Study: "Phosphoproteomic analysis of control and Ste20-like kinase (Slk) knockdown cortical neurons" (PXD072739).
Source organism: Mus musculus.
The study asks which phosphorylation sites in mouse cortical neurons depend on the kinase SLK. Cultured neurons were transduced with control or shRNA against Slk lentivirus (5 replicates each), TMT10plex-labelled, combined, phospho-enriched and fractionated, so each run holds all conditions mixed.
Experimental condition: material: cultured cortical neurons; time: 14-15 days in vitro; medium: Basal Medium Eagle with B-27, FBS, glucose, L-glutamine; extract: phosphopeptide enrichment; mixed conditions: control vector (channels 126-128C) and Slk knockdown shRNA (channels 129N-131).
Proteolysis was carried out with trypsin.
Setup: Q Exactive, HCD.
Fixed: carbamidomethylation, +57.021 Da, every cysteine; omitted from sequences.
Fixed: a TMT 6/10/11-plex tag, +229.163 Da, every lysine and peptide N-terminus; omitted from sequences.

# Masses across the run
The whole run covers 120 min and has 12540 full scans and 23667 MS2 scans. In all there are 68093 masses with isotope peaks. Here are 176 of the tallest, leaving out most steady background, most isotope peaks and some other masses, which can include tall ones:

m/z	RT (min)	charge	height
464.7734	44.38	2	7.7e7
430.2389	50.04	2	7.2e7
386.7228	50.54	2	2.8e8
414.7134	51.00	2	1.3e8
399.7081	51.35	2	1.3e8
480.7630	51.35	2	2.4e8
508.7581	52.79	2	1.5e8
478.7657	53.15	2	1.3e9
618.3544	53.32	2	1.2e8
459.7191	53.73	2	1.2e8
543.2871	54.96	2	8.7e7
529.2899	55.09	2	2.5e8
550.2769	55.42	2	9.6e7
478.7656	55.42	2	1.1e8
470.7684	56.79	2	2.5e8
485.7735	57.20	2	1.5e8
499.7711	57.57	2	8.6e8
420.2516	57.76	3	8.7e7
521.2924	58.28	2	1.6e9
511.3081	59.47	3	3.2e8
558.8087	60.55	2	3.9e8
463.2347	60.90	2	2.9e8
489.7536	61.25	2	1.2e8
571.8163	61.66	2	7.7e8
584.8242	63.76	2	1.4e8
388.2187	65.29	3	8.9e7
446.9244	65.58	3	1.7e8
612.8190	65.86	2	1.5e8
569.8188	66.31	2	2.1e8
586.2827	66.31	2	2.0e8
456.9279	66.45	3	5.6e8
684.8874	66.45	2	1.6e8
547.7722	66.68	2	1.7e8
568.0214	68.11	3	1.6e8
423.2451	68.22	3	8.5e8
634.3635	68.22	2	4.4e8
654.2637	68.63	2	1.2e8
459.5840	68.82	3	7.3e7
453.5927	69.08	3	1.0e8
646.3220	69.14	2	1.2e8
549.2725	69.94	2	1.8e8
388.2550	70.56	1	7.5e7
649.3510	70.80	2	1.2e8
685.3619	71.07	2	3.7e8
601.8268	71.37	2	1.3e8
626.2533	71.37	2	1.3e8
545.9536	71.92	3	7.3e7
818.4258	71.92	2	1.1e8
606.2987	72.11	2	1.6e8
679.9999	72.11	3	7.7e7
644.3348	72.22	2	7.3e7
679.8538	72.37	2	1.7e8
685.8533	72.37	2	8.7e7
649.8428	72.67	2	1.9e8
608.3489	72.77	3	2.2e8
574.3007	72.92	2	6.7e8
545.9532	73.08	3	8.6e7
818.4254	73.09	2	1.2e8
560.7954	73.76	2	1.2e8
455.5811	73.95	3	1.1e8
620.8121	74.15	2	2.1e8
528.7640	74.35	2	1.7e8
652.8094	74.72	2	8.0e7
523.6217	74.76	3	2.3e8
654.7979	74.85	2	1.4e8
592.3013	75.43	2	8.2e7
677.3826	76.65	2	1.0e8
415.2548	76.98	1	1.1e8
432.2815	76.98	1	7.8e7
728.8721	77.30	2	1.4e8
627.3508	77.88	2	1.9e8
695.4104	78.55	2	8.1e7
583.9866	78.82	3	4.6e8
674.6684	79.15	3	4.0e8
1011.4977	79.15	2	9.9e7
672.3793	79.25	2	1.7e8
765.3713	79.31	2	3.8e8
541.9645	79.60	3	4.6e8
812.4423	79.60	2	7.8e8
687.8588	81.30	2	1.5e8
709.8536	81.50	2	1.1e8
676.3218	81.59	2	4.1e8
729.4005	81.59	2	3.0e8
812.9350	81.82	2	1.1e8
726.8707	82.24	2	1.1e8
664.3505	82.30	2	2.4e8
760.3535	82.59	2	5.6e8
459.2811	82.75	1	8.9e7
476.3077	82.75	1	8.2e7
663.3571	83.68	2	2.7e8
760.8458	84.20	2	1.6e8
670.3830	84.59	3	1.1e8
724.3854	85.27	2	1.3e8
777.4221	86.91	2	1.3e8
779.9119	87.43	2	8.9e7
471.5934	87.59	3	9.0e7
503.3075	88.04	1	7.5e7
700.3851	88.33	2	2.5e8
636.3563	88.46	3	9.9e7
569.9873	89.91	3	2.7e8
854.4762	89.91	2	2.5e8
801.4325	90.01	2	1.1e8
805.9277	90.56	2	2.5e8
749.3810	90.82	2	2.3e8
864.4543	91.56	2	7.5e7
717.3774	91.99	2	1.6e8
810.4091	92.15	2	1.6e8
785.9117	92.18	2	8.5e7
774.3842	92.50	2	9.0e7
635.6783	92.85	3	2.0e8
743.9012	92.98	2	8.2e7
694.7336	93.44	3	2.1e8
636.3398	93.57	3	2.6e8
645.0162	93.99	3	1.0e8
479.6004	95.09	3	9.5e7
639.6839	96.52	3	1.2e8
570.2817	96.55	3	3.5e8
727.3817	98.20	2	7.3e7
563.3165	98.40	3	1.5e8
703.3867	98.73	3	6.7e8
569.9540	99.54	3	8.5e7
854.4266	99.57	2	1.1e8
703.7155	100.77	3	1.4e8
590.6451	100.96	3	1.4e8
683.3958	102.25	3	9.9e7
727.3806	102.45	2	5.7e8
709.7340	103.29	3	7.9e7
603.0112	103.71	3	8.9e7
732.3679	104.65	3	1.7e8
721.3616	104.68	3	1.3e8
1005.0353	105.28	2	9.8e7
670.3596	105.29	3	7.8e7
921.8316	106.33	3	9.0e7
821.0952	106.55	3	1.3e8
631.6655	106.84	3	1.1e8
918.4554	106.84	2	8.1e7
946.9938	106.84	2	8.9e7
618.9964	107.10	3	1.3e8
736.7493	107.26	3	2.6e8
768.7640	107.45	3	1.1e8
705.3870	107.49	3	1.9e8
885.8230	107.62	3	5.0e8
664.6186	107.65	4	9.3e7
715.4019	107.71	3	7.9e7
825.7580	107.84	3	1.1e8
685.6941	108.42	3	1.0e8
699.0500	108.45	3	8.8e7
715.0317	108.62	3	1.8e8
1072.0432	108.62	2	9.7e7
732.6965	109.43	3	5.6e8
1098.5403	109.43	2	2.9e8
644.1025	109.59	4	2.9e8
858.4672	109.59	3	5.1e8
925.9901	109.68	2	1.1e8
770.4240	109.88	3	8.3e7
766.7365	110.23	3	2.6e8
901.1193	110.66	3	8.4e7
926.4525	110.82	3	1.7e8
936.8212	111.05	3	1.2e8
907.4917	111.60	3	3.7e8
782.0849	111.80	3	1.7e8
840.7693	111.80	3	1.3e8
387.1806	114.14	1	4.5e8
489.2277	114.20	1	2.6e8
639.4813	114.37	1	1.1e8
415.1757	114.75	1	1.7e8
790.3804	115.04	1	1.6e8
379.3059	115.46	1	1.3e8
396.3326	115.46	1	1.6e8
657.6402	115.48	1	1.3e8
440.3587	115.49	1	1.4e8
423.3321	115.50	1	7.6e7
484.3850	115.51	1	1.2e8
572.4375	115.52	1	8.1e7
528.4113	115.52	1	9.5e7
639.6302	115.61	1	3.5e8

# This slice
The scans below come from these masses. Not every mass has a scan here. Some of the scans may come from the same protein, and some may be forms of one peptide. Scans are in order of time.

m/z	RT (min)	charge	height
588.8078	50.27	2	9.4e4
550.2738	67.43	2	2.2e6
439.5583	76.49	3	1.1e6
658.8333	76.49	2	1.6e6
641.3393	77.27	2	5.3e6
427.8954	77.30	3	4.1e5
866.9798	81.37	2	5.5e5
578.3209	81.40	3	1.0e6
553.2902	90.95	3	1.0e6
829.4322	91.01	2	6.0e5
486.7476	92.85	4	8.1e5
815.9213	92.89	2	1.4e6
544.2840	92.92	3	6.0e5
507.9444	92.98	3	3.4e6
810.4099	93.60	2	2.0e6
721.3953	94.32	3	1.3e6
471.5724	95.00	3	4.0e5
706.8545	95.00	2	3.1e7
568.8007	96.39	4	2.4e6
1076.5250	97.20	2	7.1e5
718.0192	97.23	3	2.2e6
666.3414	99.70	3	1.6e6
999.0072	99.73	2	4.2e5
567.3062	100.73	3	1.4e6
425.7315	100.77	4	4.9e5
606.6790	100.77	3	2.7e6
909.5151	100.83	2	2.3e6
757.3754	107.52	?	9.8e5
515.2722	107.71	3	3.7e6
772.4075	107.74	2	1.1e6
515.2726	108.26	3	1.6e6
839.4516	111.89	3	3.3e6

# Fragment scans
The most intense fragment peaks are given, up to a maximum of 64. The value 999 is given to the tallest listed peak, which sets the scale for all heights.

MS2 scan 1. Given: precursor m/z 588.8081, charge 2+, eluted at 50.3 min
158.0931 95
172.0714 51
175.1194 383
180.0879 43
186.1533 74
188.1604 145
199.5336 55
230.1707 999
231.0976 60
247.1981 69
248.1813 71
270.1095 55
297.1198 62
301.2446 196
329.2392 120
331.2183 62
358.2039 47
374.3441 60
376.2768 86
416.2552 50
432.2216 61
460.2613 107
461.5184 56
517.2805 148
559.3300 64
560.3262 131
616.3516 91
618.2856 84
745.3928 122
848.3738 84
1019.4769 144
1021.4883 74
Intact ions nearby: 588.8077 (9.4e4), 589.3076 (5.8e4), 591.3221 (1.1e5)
Annotated peaks: 158.0931 y1-17, 175.1194 y1, 230.1707 intact tag, 301.2446 a1, 329.2392 b1, 432.2216 y3, 559.3300 b3, 616.3516 b4, 618.2856 y5, 745.3928 b5, 848.3738 y7
Proposed sequence: VTEGQ(+0.98)QER 0.98

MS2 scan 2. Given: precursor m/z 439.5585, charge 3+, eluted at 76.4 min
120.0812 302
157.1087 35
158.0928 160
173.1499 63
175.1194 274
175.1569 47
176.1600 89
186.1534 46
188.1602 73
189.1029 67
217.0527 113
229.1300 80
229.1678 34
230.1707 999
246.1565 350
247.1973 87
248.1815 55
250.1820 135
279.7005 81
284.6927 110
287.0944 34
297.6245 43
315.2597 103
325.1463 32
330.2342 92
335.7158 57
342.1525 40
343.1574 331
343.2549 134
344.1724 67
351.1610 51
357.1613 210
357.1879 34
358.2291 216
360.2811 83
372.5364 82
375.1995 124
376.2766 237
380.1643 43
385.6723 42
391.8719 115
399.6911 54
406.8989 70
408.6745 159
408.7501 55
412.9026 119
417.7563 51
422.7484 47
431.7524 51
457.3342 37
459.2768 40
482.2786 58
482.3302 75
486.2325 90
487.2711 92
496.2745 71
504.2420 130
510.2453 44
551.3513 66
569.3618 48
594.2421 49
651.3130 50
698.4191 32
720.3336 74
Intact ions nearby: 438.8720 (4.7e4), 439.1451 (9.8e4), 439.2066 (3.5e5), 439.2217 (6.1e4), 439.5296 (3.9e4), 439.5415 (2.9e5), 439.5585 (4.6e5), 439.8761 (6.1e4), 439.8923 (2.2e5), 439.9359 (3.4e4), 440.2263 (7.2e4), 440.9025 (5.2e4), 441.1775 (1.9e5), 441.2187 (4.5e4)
Annotated peaks: 120.0812 F immonium, 157.1087 y1-18, 158.0928 y1-17, 175.1194 y1, 229.1300 y2-17, 230.1707 intact tag, 246.1565 y2, 250.1820 b2^2, 284.6927 b3-98^2, 315.2597 a1, 343.2549 b1, 357.1879 y3-18, 358.2291 b4-98^2, 375.1995 y3, 406.8989 precursor-98^3, 422.7484 b5-98^2, 482.3302 b2-17, 486.2325 y4-18, 487.2711 b6-98^2, 504.2420 y4, 651.3130 y5, 720.3336 y6-98
Proposed sequence: IRS(+79.97)FEEAR 0.99

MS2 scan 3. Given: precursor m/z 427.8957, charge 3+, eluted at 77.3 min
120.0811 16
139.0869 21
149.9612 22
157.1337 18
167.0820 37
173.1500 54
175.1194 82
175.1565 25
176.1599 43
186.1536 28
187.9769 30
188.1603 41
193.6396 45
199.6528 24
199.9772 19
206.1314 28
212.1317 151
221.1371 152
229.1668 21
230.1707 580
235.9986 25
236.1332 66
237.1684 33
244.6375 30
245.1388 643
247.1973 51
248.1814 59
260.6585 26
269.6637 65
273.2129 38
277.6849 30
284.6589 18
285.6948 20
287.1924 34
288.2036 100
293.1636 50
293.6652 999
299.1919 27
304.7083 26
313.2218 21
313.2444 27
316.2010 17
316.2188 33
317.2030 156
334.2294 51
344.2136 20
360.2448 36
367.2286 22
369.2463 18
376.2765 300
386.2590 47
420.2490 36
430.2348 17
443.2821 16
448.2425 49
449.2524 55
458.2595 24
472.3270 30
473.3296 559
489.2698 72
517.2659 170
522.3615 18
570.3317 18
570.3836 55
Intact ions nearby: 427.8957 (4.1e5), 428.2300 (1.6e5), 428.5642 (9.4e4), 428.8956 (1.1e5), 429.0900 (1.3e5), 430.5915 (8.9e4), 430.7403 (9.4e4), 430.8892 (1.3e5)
Annotated peaks: 230.1707 intact tag, 237.1684 y2^2, 285.6948 y3^2, 317.2030 b1, 376.2765 y1, 420.2490 a2, 430.2348 b2-18, 448.2425 b2, 473.3296 y2, 517.2659 b3-98, 570.3836 y3
Proposed sequence: SMS(+79.97)PPPK 0.99

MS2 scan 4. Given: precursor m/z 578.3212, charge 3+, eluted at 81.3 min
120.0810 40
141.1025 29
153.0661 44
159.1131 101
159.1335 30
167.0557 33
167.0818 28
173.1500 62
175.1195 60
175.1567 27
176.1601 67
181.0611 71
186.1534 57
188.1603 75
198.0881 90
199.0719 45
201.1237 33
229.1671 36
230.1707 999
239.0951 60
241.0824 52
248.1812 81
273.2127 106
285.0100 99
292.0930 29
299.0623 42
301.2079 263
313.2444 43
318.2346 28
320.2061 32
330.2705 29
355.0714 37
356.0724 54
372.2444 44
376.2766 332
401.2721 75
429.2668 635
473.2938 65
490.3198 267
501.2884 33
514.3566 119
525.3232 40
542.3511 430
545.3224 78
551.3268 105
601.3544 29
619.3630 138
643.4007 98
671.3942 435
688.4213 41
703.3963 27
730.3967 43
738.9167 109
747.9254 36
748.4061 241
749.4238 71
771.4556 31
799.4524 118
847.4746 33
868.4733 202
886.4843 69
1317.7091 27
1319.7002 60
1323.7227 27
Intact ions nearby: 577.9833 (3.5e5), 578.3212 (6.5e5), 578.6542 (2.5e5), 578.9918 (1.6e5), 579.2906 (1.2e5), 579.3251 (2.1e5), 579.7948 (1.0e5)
Annotated peaks: 230.1707 intact tag, 273.2127 a1, 301.2079 b1, 376.2766 y1, 401.2721 a2, 429.2668 b2, 473.2938 y2-17, 490.3198 y2, 514.3566 a3, 525.3232 b3-17, 542.3511 b3, 601.3544 y3-18, 619.3630 y3, 643.4007 a4, 671.3942 b4, 730.3967 y4-18, 748.4061 y4, 771.4556 a5, 799.4524 b5, 847.4746 y5, 868.4733 b6-18, 886.4843 b6
Proposed sequence: AQLEQSVEENK 0.99

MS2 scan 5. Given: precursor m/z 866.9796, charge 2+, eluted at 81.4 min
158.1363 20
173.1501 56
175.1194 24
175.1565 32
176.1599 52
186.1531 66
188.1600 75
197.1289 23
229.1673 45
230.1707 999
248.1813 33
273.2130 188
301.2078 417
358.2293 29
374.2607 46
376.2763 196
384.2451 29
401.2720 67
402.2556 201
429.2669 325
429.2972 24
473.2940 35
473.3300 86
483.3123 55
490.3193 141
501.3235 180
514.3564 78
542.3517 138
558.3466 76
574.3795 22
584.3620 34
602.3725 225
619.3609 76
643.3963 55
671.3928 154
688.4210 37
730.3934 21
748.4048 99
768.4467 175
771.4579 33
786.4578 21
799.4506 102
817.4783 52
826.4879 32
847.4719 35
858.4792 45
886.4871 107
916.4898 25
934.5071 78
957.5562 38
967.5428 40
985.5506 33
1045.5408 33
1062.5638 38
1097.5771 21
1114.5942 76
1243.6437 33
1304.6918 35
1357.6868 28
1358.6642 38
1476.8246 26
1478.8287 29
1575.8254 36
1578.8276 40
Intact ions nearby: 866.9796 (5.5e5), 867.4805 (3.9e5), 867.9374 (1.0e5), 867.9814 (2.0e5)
Same neutral mass as scan 4, in a different charge state and at about the same time. Recurring here: scan 4's b4, b5, b6, y1, y2, y3, y4 and y5.
Annotated peaks: 230.1707 intact tag, 273.2130 a1, 301.2078 b1, 376.2763 y1, 401.2720 a2, 429.2669 b2, 473.2940 y2-17, 490.3193 y2, 514.3564 a3, 542.3517 b3, 619.3609 y3, 643.3963 a4, 671.3928 b4, 730.3934 y4-18, 748.4048 y4, 771.4579 a5, 799.4506 b5, 847.4719 y5, 886.4871 b6, 916.4898 y6-18, 934.5071 y6, 957.5562 a7, 967.5428 b7-18, 985.5506 b7, 1045.5408 y7-17, 1062.5638 y7, 1097.5771 b8-17, 1114.5942 b8, 1243.6437 b9, 1304.6918 y9, 1357.6868 b10
Proposed sequence: AQLEQSVEENK 0.99

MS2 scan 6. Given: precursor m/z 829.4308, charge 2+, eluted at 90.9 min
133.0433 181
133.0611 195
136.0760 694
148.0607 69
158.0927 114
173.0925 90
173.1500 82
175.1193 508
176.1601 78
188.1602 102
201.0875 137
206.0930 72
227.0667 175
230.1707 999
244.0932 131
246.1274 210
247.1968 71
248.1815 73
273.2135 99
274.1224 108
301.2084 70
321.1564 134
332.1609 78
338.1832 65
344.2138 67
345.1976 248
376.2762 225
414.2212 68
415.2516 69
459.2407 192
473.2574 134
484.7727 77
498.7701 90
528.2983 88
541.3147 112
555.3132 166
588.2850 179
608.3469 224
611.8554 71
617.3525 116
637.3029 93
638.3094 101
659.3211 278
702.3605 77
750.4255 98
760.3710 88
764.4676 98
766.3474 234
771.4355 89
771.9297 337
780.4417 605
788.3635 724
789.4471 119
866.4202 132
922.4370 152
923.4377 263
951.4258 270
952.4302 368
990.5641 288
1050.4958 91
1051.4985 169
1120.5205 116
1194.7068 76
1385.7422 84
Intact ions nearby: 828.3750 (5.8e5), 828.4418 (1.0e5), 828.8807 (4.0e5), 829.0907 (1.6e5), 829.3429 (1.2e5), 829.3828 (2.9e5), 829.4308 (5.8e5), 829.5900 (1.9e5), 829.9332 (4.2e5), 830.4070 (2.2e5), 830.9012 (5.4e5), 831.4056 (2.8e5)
Annotated peaks: 136.0760 Y immonium, 158.0927 y1-17, 175.1193 y1, 230.1707 intact tag, 321.1564 y2-17, 338.1832 y2, 345.1976 b1, 414.2212 b2-98, 498.7701 b7-98^2, 555.3132 b8-98^2, 608.3469 y10-98^2, 611.8554 b9-98^2, 764.4676 y6, 780.4417 precursor-98^2, 990.5641 y8
Proposed sequence: DS(+79.97)RPESIIIYR 0.99

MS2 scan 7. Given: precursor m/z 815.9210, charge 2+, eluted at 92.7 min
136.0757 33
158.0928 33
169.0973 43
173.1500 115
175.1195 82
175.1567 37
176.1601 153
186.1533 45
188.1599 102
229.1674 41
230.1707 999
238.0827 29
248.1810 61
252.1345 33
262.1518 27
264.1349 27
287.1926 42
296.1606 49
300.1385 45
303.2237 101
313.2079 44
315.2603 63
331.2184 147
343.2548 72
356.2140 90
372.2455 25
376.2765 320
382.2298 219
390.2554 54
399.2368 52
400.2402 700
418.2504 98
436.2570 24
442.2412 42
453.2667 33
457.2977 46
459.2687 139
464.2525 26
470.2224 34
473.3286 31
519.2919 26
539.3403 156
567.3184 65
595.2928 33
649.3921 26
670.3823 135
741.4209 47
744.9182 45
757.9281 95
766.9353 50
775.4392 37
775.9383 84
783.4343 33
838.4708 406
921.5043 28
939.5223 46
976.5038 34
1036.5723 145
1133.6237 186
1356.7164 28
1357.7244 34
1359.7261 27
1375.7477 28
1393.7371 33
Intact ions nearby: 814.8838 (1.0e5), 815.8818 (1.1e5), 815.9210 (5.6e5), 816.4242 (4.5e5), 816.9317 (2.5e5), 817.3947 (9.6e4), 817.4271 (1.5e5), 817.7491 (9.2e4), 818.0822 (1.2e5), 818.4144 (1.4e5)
Annotated peaks: 136.0757 Y immonium, 169.0973 internal PA, 230.1707 intact tag, 296.1606 internal PPT, 300.1385 internal PAM, 303.2237 a1, 331.2184 b1, 376.2765 y1, 400.2402 b2-98, 464.2525 internal PPTPA, 470.2224 a2, 539.3403 y2, 567.3184 y8^2, 595.2928 internal PPTPAM, 670.3823 y3, 741.4209 y4, 766.9353 precursor-98^2, 838.4708 y5, 921.5043 y6-18, 939.5223 y6, 1036.5723 y7, 1133.6237 y8
Proposed sequence: TS(+79.97)PPTPAMYK 0.99

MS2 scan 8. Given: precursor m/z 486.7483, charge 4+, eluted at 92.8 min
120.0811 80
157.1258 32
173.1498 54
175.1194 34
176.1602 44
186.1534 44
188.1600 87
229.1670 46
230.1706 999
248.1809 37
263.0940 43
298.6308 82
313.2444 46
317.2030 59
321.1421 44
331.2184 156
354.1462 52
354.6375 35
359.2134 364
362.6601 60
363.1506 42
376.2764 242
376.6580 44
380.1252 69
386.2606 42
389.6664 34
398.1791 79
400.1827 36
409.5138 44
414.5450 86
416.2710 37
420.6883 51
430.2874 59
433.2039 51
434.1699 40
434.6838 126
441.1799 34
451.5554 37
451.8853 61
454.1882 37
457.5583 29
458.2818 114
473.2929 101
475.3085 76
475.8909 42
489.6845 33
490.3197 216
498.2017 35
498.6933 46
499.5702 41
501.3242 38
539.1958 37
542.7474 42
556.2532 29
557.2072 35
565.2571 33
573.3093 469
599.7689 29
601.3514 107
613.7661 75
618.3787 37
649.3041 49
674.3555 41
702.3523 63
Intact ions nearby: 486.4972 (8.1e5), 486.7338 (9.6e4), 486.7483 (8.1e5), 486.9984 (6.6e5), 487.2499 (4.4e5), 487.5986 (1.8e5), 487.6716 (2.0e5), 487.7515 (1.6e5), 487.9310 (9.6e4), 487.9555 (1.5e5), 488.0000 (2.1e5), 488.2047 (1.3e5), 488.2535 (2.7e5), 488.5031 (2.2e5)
Annotated peaks: no assignments
Proposed sequence: no peptide assigned

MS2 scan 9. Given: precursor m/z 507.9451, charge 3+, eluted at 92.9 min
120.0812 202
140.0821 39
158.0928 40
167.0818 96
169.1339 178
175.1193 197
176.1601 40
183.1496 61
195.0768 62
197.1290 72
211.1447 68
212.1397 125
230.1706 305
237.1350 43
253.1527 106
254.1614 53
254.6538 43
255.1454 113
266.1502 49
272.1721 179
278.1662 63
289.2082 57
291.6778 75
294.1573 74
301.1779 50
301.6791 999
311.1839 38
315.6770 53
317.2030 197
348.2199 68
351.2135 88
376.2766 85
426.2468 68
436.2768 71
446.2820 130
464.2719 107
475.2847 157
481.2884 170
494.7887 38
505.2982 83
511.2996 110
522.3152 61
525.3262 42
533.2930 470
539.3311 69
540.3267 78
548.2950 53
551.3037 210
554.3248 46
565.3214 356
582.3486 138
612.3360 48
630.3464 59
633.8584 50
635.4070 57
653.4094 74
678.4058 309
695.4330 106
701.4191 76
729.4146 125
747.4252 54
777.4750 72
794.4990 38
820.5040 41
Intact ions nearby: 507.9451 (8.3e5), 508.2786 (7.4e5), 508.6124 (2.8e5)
Annotated peaks: 120.0812 F immonium, 158.0928 y1-17, 169.1339 internal PV-28, 175.1193 y1, 197.1290 internal PV, 230.1706 intact tag, 254.1614 y2-18, 254.6538 y4-17^2, 255.1454 y2-17, 272.1721 y2, 289.2082 a1, 291.6778 y5^2, 311.1839 internal GPR, 317.2030 b1, 348.2199 y6^2, 351.2135 internal PRP, 436.2768 a2, 446.2820 y8^2, 464.2719 b2, 475.2847 precursor-98^3, 525.3262 y4, 533.2930 b3-98, 554.3248 y10-98^2, 565.3214 y5-17, 582.3486 y5, 630.3464 b4-98, 678.4058 y6-17, 695.4330 y6, 729.4146 b5-98, 777.4750 y7-17, 794.4990 y7
Proposed sequence: SFS(+79.97)PVLGPRPR 0.99

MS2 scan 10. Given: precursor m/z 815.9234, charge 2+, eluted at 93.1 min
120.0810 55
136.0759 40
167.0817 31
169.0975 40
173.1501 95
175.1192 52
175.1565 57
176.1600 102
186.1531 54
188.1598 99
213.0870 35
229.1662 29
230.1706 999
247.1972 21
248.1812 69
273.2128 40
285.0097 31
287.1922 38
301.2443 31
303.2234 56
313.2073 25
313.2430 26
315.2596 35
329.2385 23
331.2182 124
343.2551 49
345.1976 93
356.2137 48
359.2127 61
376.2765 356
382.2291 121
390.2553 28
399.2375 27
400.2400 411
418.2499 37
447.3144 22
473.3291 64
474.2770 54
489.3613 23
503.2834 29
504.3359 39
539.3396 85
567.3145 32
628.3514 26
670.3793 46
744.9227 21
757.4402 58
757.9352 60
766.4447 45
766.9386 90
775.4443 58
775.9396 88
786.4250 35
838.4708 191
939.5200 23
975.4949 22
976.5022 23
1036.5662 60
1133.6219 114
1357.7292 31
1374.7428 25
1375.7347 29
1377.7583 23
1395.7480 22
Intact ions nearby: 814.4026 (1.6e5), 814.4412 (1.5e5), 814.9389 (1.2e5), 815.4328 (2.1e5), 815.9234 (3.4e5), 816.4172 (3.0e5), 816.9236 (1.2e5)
The same precursor as scan 7 and at about the same time. Recurring here: scan 7's y1, y2, y3, y5, y6, y7, y8 and y8^2.
Annotated peaks: 136.0759 Y immonium, 230.1706 intact tag, 303.2234 a1, 331.2182 b1, 376.2765 y1, 400.2400 b2-98, 539.3396 y2, 567.3145 y8^2, 670.3793 y3, 766.9386 precursor-98^2, 838.4708 y5, 939.5200 y6, 1036.5662 y7, 1133.6219 y8
Proposed sequence: TS(+79.97)PPTPAMYK 0.99

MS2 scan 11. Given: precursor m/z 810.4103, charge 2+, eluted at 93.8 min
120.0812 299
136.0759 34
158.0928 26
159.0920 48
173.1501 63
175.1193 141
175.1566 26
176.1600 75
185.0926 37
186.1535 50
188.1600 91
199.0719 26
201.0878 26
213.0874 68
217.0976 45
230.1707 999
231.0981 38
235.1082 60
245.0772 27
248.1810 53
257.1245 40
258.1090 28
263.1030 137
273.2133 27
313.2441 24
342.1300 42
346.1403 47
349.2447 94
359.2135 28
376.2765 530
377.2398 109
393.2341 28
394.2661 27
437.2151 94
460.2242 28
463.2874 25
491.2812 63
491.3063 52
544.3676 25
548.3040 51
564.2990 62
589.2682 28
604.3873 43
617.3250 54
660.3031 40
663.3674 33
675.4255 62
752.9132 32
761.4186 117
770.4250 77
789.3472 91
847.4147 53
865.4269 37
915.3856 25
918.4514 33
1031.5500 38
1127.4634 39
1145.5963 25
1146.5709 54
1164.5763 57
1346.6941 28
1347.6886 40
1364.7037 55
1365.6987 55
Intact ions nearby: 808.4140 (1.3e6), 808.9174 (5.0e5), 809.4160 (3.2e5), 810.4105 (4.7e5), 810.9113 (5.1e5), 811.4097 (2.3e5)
Annotated peaks: 120.0812 F immonium, 230.1707 intact tag, 349.2447 a1, 376.2765 y1, 377.2398 b1, 463.2874 a2, 491.2812 b2, 491.3063 y2, 548.3040 b3, 604.3873 y3, 617.3250 b4-98, 675.4255 y4, 761.4186 precursor-98^2, 847.4147 b6-98, 918.4514 b7-98, 1145.5963 y9-98, 1146.5709 b9-98
Proposed sequence: FNGS(+79.97)TEALDK 0.80; alternatively FNGST(+79.97)EALDK 0.15

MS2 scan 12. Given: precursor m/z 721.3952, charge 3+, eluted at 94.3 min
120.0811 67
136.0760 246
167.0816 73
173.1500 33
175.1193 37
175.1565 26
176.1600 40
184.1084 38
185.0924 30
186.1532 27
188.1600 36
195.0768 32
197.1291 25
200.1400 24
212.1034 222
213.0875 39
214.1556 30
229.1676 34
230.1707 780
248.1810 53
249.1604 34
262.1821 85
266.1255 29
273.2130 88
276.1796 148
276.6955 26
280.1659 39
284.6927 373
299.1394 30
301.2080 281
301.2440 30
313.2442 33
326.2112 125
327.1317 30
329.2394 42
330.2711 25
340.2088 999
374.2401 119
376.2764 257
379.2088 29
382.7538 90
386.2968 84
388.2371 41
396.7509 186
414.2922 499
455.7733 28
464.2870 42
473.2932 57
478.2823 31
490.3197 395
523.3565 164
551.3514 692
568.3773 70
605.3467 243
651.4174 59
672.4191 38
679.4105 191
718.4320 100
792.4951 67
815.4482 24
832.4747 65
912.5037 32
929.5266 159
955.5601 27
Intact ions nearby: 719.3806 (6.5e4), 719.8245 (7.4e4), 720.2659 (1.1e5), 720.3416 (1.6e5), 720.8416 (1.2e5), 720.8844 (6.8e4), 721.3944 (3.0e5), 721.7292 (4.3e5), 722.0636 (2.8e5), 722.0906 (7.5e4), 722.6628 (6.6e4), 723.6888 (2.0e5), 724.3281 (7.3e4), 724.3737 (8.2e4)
Annotated peaks: 136.0760 Y immonium, 184.1084 internal PN-28, 185.0924 internal DP-28, 212.1034 internal PN, 213.0875 internal DP, 230.1707 intact tag, 266.1255 internal HQ, 273.2130 a1, 276.1796 b3^2, 299.1394 internal YY-28, 301.2080 b1, 327.1317 internal YY, 340.2088 b4^2, 376.2764 y1, 379.2088 internal LHQ, 386.2968 a2, 388.2371 b5-17^2, 396.7509 b5^2, 414.2922 b2, 473.2932 y2-17, 478.2823 b6^2, 490.3197 y2, 523.3565 a3, 551.3514 b3, 605.3467 y3, 651.4174 a4, 679.4105 b4, 718.4320 y4, 792.4951 b5, 815.4482 y5-17, 832.4747 y5, 912.5037 y6-17, 929.5266 y6, 955.5601 b6
Proposed sequence: ALHQLYYDPNIDNK 0.99

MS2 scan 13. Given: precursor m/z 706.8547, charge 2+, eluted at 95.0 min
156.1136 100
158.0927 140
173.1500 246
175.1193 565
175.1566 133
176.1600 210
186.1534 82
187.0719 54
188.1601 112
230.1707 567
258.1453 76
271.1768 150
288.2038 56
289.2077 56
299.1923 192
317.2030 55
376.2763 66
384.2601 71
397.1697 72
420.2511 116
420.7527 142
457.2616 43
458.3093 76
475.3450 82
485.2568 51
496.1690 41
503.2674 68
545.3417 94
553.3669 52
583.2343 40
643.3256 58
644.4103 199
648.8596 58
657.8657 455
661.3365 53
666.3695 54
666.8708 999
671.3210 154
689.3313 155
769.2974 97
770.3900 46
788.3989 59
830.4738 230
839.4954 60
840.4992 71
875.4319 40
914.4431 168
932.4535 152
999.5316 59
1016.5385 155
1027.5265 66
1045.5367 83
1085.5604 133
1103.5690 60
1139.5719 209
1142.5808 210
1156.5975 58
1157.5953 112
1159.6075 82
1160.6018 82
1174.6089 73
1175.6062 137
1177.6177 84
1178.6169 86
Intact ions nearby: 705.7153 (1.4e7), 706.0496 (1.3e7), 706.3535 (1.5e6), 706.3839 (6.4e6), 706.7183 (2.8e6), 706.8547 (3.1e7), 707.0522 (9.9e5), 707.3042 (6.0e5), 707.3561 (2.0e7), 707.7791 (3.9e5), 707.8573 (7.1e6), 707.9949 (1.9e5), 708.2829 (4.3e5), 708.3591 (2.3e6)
Annotated peaks: 158.0927 y1-17, 175.1193 y1, 230.1707 intact tag, 258.1453 internal SGL, 271.1768 y2-17, 288.2038 y2, 384.2601 y3-17, 397.1697 b1, 458.3093 y4, 485.2568 b3-98, 545.3417 y5, 583.2343 b3, 644.4103 y6, 657.8657 precursor-98^2, 671.3210 b5-98, 769.2974 b5, 770.3900 b6-98, 830.4738 y8, 914.4431 b8-98, 1016.5385 y10, 1027.5265 b9-98
Proposed sequence: S(+79.97)GEGEVSGLLR 0.99

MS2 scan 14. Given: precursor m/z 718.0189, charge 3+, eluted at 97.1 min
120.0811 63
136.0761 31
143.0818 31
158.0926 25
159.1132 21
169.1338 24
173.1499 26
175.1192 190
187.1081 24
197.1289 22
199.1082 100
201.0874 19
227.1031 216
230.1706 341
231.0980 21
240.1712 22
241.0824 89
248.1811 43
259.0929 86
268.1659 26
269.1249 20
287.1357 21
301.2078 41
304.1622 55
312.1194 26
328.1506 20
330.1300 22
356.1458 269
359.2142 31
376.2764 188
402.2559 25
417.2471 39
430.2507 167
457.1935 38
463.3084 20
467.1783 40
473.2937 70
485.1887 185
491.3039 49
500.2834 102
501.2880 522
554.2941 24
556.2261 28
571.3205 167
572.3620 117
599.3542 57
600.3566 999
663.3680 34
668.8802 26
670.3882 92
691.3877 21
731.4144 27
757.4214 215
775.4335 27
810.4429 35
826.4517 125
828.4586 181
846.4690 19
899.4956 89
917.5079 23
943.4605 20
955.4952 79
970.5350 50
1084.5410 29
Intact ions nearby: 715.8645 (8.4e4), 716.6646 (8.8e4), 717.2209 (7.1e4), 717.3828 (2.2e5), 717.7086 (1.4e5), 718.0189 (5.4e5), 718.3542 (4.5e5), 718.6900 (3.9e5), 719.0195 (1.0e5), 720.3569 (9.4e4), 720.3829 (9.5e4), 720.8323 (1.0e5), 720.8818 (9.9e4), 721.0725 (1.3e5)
Annotated peaks: 143.0818 internal AA, 158.0926 y1-17, 159.1132 internal SV-28, 169.1338 internal VP-28, 175.1192 y1, 187.1081 internal SV, 197.1289 internal VP, 199.1082 internal PE-28, 201.0874 internal EA, 227.1031 internal PE, 230.1706 intact tag, 231.0980 internal EE-28, 241.0824 internal EE-18, 259.0929 internal EE, 268.1659 internal AVP, 287.1357 y2-17, 301.2078 b1, 304.1622 y2, 312.1194 internal EEA-18, 330.1300 internal EEA, 356.1458 internal PEE, 402.2559 a2, 417.2471 y3, 430.2507 b2, 473.2937 a3, 485.1887 internal PEEE, 500.2834 y4-98, 501.2880 b3, 556.2261 internal PEEEA, 571.3205 y5-98, 572.3620 a4, 600.3566 b4, 670.3882 y6-98, 757.4214 y7-98, 826.4517 b6, 828.4586 y8-98, 899.4956 y9-98, 955.4952 b7, 970.5350 y10-98, 1084.5410 b8
Proposed sequence: AEAVPEEEAAASVAT(+79.97)LER 0.99

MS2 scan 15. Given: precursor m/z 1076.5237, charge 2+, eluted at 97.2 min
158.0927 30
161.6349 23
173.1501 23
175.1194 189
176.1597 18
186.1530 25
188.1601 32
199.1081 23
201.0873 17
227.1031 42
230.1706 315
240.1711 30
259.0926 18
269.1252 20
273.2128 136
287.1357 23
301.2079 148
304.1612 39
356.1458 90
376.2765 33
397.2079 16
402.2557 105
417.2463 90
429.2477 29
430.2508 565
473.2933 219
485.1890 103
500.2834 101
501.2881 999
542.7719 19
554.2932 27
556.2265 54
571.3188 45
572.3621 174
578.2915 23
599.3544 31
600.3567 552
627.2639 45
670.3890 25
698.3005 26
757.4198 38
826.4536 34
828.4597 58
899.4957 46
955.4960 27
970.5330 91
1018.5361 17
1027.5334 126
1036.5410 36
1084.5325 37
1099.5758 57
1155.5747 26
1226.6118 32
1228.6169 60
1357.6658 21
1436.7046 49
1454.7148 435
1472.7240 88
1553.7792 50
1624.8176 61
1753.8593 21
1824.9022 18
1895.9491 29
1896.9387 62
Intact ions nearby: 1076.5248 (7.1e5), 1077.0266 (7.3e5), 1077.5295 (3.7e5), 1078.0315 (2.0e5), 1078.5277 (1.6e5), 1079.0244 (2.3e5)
The same neutral mass as scan 14, in a different charge state and at about the same time. The peaks in common include scan 14's b3, b4, b6, b7, b8, y1, y2 and y3.
Annotated peaks: 158.0927 y1-17, 175.1194 y1, 199.1081 internal PE-28, 201.0873 internal EA, 227.1031 internal PE, 230.1706 intact tag, 259.0926 internal EE, 273.2128 a1, 287.1357 y2-17, 301.2079 b1, 304.1612 y2, 356.1458 internal PEE, 397.2079 internal EAVP, 402.2557 a2, 417.2463 y3, 430.2508 b2, 473.2933 a3, 485.1890 internal PEEE, 500.2834 y4-98, 501.2881 b3, 556.2265 internal PEEEA, 571.3188 y5-98, 572.3621 a4, 600.3567 b4, 627.2639 internal PEEEAA, 670.3890 y6-98, 757.4198 y7-98, 826.4536 b6, 828.4597 y8-98, 899.4957 y9-98, 955.4960 b7, 970.5330 y10-98, 1027.5334 precursor-98^2, 1084.5325 b8, 1099.5758 y11-98, 1155.5747 b9, 1226.6118 b10, 1228.6169 y12-98, 1357.6658 y13-98, 1454.7148 y14-98, 1553.7792 y15-98, 1624.8176 y16-98, 1753.8593 y17-98
Proposed sequence: AEAVPEEEAAASVAT(+79.97)LER 0.99

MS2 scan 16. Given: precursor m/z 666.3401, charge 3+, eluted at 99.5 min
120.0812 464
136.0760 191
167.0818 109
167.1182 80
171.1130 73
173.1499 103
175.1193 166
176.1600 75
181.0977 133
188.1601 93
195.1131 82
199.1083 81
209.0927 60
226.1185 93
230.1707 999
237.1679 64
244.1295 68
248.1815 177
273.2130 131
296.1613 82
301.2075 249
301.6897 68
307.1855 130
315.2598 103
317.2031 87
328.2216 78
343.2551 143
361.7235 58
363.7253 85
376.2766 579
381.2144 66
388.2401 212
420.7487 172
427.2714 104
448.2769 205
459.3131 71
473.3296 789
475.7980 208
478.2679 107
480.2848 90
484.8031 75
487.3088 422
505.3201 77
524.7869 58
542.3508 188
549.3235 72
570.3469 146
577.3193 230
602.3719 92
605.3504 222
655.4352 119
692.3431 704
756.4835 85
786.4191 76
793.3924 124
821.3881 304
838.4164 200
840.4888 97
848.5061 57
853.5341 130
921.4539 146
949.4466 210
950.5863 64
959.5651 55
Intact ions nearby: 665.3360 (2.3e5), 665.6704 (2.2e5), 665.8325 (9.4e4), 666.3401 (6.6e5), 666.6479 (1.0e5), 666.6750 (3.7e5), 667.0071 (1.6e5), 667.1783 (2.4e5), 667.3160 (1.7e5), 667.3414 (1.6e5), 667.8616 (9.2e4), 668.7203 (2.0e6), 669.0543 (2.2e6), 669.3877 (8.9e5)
Annotated peaks: 120.0812 F immonium, 167.1182 internal PP-28, 171.1130 internal PT-28, 181.0977 internal PT-18, 195.1131 internal PP, 199.1083 internal PT, 226.1185 internal QP, 230.1707 intact tag, 237.1679 y2^2, 273.2130 a1, 296.1613 internal PPT, 301.2075 b1, 328.2216 y4-98^2, 376.2766 y1, 427.2714 y6-98^2, 448.2769 b2, 473.3296 y2, 475.7980 y7-98^2, 524.7869 y7^2, 542.3508 y3-98, 549.3235 a3, 577.3193 b3, 655.4352 y4-98, 692.3431 b4, 756.4835 y5-98, 793.3924 a5, 821.3881 b5, 853.5341 y6-98, 921.4539 a6, 949.4466 b6, 950.5863 y7-98
Proposed sequence: AFEDEQPPTLS(+79.97)PK 0.99

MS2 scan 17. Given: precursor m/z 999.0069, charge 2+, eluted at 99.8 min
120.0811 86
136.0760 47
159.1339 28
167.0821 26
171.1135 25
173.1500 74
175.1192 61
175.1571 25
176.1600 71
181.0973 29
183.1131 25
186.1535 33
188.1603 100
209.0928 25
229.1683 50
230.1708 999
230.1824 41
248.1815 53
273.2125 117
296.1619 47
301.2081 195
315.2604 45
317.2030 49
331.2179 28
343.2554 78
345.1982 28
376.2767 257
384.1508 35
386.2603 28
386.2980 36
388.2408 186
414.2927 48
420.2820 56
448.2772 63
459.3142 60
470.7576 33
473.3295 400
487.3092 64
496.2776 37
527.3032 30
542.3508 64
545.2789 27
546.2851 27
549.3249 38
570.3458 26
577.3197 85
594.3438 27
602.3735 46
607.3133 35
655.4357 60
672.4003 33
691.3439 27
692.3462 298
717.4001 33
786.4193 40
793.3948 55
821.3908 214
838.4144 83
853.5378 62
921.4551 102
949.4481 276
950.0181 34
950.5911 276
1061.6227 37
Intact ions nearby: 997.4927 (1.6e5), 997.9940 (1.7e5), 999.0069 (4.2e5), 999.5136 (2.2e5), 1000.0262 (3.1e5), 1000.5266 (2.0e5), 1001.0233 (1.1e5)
The same neutral mass as scan 16, at another charge and at about the same time. The peaks in common include that scan's b1, b2, b3, b4, b5, b6, y1 and y2.
Annotated peaks: 120.0811 F immonium, 230.1708 intact tag, 273.2125 a1, 296.1619 internal PPT, 301.2081 b1, 376.2767 y1, 420.2820 a2, 448.2772 b2, 473.3295 y2, 542.3508 y3-98, 549.3249 a3, 577.3197 b3, 655.4357 y4-98, 692.3462 b4, 793.3948 a5, 821.3908 b5, 853.5378 y6-98, 921.4551 a6, 949.4481 b6, 950.0181 precursor-98^2, 950.5911 y7-98
Proposed sequence: AFEDEQPPTLS(+79.97)PK 0.99

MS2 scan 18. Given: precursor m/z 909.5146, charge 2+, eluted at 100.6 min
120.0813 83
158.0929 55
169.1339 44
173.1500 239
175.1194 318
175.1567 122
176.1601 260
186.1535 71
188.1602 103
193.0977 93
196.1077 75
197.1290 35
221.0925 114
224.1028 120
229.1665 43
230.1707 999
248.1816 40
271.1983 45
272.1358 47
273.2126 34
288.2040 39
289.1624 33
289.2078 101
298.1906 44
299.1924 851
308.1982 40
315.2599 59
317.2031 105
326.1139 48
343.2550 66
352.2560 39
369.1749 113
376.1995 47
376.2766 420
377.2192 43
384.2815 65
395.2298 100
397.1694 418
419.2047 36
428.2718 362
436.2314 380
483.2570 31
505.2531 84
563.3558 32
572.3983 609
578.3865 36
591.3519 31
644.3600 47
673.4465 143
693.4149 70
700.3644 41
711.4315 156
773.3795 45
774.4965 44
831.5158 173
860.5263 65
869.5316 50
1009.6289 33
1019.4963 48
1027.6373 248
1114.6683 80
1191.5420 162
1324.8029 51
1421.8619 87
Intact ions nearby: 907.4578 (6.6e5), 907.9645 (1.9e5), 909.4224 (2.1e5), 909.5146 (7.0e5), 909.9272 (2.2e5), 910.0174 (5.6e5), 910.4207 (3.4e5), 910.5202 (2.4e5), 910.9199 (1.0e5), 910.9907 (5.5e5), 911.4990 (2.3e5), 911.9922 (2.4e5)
Annotated peaks: 230.1707 intact tag, 308.1982 internal PPL, 369.1749 a1, 376.2766 y1, 395.2298 internal PPLS, 397.1694 b1, 572.3983 y3, 591.3519 internal PPLSPV, 673.4465 y4, 693.4149 b5-98, 711.4315 y12^2, 773.3795 b5-18, 774.4965 y5, 831.5158 y6, 860.5263 precursor-98^2, 1009.6289 y8-18, 1027.6373 y8, 1114.6683 y9, 1324.8029 y11, 1421.8619 y12
Proposed sequence: S(+79.97)PPLSPVGTTPVK 0.99

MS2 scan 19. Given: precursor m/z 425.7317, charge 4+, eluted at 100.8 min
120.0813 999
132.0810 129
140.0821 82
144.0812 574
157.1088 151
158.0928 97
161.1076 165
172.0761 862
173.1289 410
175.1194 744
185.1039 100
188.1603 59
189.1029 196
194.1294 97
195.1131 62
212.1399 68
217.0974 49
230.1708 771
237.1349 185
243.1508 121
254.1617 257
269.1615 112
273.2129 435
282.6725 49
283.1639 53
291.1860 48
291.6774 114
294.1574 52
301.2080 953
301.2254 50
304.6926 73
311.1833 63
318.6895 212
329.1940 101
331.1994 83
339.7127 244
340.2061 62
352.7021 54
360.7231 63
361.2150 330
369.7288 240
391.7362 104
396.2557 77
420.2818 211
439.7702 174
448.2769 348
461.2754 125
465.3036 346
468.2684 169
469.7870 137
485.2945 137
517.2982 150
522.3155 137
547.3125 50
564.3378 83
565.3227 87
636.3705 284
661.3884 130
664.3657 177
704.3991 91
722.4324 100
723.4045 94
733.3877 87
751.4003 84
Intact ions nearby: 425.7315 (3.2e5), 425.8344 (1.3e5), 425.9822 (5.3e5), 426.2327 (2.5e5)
Annotated peaks: 120.0813 F immonium, 157.1088 y1-18, 158.0928 y1-17, 175.1194 y1, 230.1708 intact tag, 243.1508 y4^2, 254.1617 internal PR, 273.2129 a1, 301.2080 b1, 311.1833 internal RPG, 361.2150 y6-17^2, 369.7288 y6^2, 420.2818 a2, 448.2769 b2, 461.2754 y8-17^2, 468.2684 y4-17, 469.7870 y8^2, 485.2945 y4, 517.2982 b3-98, 564.3378 internal PRPGR, 664.3657 b4-98, 751.4003 b5-98
Proposed sequence: AFS(+79.97)FSLPRPGRR 0.90

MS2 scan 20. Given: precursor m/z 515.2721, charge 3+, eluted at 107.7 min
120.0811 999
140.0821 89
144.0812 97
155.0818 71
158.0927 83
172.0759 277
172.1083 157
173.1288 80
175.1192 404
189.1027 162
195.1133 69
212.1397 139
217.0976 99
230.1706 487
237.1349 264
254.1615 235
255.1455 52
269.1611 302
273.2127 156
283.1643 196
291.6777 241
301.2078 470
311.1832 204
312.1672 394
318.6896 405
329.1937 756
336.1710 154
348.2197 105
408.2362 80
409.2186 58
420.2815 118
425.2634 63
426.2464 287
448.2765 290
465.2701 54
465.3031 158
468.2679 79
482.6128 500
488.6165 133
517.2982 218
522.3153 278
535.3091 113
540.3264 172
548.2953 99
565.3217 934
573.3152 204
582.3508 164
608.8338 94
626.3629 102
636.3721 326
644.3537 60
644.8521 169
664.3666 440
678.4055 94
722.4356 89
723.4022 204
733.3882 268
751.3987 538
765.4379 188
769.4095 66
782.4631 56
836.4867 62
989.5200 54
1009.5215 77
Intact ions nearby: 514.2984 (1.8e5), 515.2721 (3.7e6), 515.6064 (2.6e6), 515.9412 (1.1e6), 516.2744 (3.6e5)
Against scan 19, this peptide measures about 156.10 Da lighter. The peaks in common include scan 19's b1, b2 and y1. Moved by the same mass, divided by the ion's charge: that scan's y4 to 329.1937 (y3 here), y6^2 to 291.6777 (y5^2 here).
Annotated peaks: 120.0811 F immonium, 155.0818 internal PG, 158.0927 y1-17, 175.1192 y1, 230.1706 intact tag, 254.1615 internal PR, 273.2127 a1, 283.1643 y5-17^2, 291.6777 y5^2, 301.2078 b1, 311.1832 y3-18, 312.1672 y3-17, 329.1937 y3, 348.2197 y6^2, 408.2362 internal PRPG, 420.2815 a2, 448.2765 b2, 465.2701 y8^2, 468.2679 y4-17, 482.6128 precursor-98^3, 517.2982 b3-98, 565.3217 y5-17, 573.3152 y10-98^2, 582.3508 y5, 664.3666 b4-98, 678.4055 y6-17, 751.3987 b5-98, 765.4379 y7-17, 782.4631 y7
Proposed sequence: AFS(+79.97)FSLPRPGR 0.98

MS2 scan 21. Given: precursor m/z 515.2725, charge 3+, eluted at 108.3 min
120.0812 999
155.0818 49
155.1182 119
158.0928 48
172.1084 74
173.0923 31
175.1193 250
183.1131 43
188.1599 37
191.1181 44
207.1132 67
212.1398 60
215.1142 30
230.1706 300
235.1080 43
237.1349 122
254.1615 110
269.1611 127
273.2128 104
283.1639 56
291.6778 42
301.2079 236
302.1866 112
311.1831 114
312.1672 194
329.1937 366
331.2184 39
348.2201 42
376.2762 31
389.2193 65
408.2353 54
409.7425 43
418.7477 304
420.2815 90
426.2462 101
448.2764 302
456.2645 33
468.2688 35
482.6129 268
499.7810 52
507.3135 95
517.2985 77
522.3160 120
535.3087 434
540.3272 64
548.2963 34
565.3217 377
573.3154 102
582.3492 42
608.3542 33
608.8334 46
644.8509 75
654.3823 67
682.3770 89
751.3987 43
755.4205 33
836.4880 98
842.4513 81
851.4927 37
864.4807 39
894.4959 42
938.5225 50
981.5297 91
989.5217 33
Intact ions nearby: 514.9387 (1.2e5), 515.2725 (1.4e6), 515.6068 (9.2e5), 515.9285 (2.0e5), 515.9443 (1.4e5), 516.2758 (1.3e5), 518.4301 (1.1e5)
The same precursor as scan 20. A modification may sit on another residue here, which would move the fragments between the two sites. Shared peaks include that scan's b1, b2, y1, y3, y5, y5^2 and y6^2.
Annotated peaks: 120.0812 F immonium, 155.0818 internal PG, 158.0928 y1-17, 175.1193 y1, 207.1132 internal FS-28, 215.1142 y2-17, 230.1706 intact tag, 235.1080 internal FS, 254.1615 internal PR, 273.2128 a1, 283.1639 y5-17^2, 291.6778 y5^2, 301.2079 b1, 311.1831 y3-18, 312.1672 y3-17, 329.1937 y3, 348.2201 y6^2, 408.2353 internal PRPG, 420.2815 a2, 448.2764 b2, 456.2645 y8-98^2, 468.2688 y4-17, 482.6129 precursor-98^3, 499.7810 y9-98^2, 507.3135 a3, 517.2985 b3-18, 535.3087 b3, 565.3217 y5-17, 573.3154 y10-98^2, 582.3492 y5, 654.3823 a4, 682.3770 b4, 751.3987 b5-98, 864.4807 b6-98
Proposed sequence: AFSFS(+79.97)LPRPGR 0.99

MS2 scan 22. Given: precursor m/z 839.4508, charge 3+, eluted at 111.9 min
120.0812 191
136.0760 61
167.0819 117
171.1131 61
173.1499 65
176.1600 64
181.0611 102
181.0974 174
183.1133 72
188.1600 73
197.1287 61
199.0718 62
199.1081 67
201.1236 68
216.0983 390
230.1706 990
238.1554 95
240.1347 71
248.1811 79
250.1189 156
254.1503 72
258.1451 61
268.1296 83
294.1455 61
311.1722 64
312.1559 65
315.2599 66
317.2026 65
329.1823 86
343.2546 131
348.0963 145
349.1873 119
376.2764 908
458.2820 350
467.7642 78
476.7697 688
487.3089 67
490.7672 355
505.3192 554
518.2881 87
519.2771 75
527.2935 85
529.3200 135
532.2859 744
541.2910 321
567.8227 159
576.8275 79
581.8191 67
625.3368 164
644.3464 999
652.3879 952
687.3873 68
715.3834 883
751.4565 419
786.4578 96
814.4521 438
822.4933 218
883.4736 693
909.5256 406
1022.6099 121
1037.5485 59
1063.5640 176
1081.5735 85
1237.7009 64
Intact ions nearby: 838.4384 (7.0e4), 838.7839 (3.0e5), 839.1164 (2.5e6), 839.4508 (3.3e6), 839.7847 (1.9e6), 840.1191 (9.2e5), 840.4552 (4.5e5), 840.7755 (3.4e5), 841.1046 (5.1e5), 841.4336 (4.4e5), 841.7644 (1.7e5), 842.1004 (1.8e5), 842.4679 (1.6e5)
Annotated peaks: 120.0812 F immonium, 171.1131 internal AV, 181.0974 internal PT-18, 183.1133 internal TV-18, 199.1081 internal PT, 201.1236 internal TV, 216.0983 internal SQ, 230.1706 intact tag, 240.1347 internal SAV-18, 258.1451 internal SAV, 311.1722 internal SQL-18, 315.2599 a1, 329.1823 internal SQL, 343.2546 b1, 376.2764 y1, 458.2820 b2, 487.3089 y2-18, 505.3192 y2, 529.3200 b3, 644.3464 b4, 652.3879 y3, 687.3873 a5, 715.3834 b5, 751.4565 y4, 786.4578 a6, 814.4521 b6, 822.4933 y5, 883.4736 b7-98, 909.5256 y6, 1022.6099 y7, 1081.5735 b9-98, 1237.7009 y9
Proposed sequence: LDADAVS(+79.97)PTVSQLSAVFEK with an M+1 precursor 0.90

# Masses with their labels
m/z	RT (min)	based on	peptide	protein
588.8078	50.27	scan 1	VTEGQ(+0.98)QER	Trim28
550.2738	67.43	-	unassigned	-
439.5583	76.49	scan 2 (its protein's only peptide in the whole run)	IRS(+79.97)FEEAR	Ppp3cc (rests on one peptide)
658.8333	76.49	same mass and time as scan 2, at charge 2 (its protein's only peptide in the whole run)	IRS(+79.97)FEEAR	Ppp3cc (rests on one peptide)
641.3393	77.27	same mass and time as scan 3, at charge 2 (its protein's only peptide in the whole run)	SMS(+79.97)PPPK	Srsf6 (rests on one peptide)
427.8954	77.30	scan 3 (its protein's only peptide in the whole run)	SMS(+79.97)PPPK	Srsf6 (rests on one peptide)
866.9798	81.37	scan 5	AQLEQSVEENK	Ppp1r9b
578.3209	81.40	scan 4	AQLEQSVEENK	Ppp1r9b
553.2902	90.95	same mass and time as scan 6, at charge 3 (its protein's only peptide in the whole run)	DS(+79.97)RPESIIIYR	Tmem169 (rests on one peptide)
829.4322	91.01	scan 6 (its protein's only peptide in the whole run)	DS(+79.97)RPESIIIYR	Tmem169 (rests on one peptide)
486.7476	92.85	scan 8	unassigned	-
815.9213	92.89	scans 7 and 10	TS(+79.97)PPTPAMYK	Zdhhc8
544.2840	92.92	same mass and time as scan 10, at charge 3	TS(+79.97)PPTPAMYK	Zdhhc8
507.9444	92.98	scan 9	SFS(+79.97)PVLGPRPR	Zdhhc8
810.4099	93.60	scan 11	FNGS(+79.97)TEALDK (site uncertain)	Ppp1r9b
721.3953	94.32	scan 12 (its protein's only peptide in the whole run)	ALHQLYYDPNIDNK	Ipo13 (rests on one peptide)
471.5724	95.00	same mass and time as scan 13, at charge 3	S(+79.97)GEGEVSGLLR	Trim28
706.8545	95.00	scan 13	S(+79.97)GEGEVSGLLR	Trim28
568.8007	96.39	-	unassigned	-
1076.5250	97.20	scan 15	AEAVPEEEAAASVAT(+79.97)LER	Ppp1r9b
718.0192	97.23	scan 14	AEAVPEEEAAASVAT(+79.97)LER	Ppp1r9b
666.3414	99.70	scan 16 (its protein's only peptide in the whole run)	AFEDEQPPTLS(+79.97)PK	Kcnma1 (or a close relative) (rests on one peptide)
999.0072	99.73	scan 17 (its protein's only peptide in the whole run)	AFEDEQPPTLS(+79.97)PK	Kcnma1 (or a close relative) (rests on one peptide)
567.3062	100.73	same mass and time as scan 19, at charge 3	AFS(+79.97)FSLPRPGRR	Rasgrp2
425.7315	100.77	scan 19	AFS(+79.97)FSLPRPGRR	Rasgrp2
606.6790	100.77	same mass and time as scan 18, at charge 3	S(+79.97)PPLSPVGTTPVK	Ashwin (Q922M7)
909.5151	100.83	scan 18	S(+79.97)PPLSPVGTTPVK	Ashwin (Q922M7)
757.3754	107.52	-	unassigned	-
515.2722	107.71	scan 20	AFS(+79.97)FSLPRPGR	Rasgrp2
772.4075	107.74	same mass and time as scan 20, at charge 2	AFS(+79.97)FSLPRPGR	Rasgrp2
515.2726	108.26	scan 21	AFSFS(+79.97)LPRPGR	Rasgrp2
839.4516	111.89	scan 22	LDADAVS(+79.97)PTVSQLSAVFEK with an M+1 precursor	Ppp1r9b

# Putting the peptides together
- Scans 1 and 13: 2 peptides of Transcription intermediary factor 1-beta (Trim28, Q62318). These scans cover residues 321-328 and 473-483 of its 834 residues.
- Scans 4, 5, 11, 14, 15 and 22: 4 peptides of Neurabin-2 (Ppp1r9b, Q6R891). These scans cover residues 189-217, 347-364 and 707-717 of its 817 residues.
- Scans 7, 9 and 10: 2 peptides of Palmitoyltransferase ZDHHC8 (Zdhhc8, Q5Y5T5). These scans cover residues 345-354 and 521-531 of its 762 residues.
- Scans 19, 20 and 21: 2 peptides of RAS guanyl-releasing protein 2 (Rasgrp2, Q9QUG9). These scans cover residues 573-584 of its 608 residues.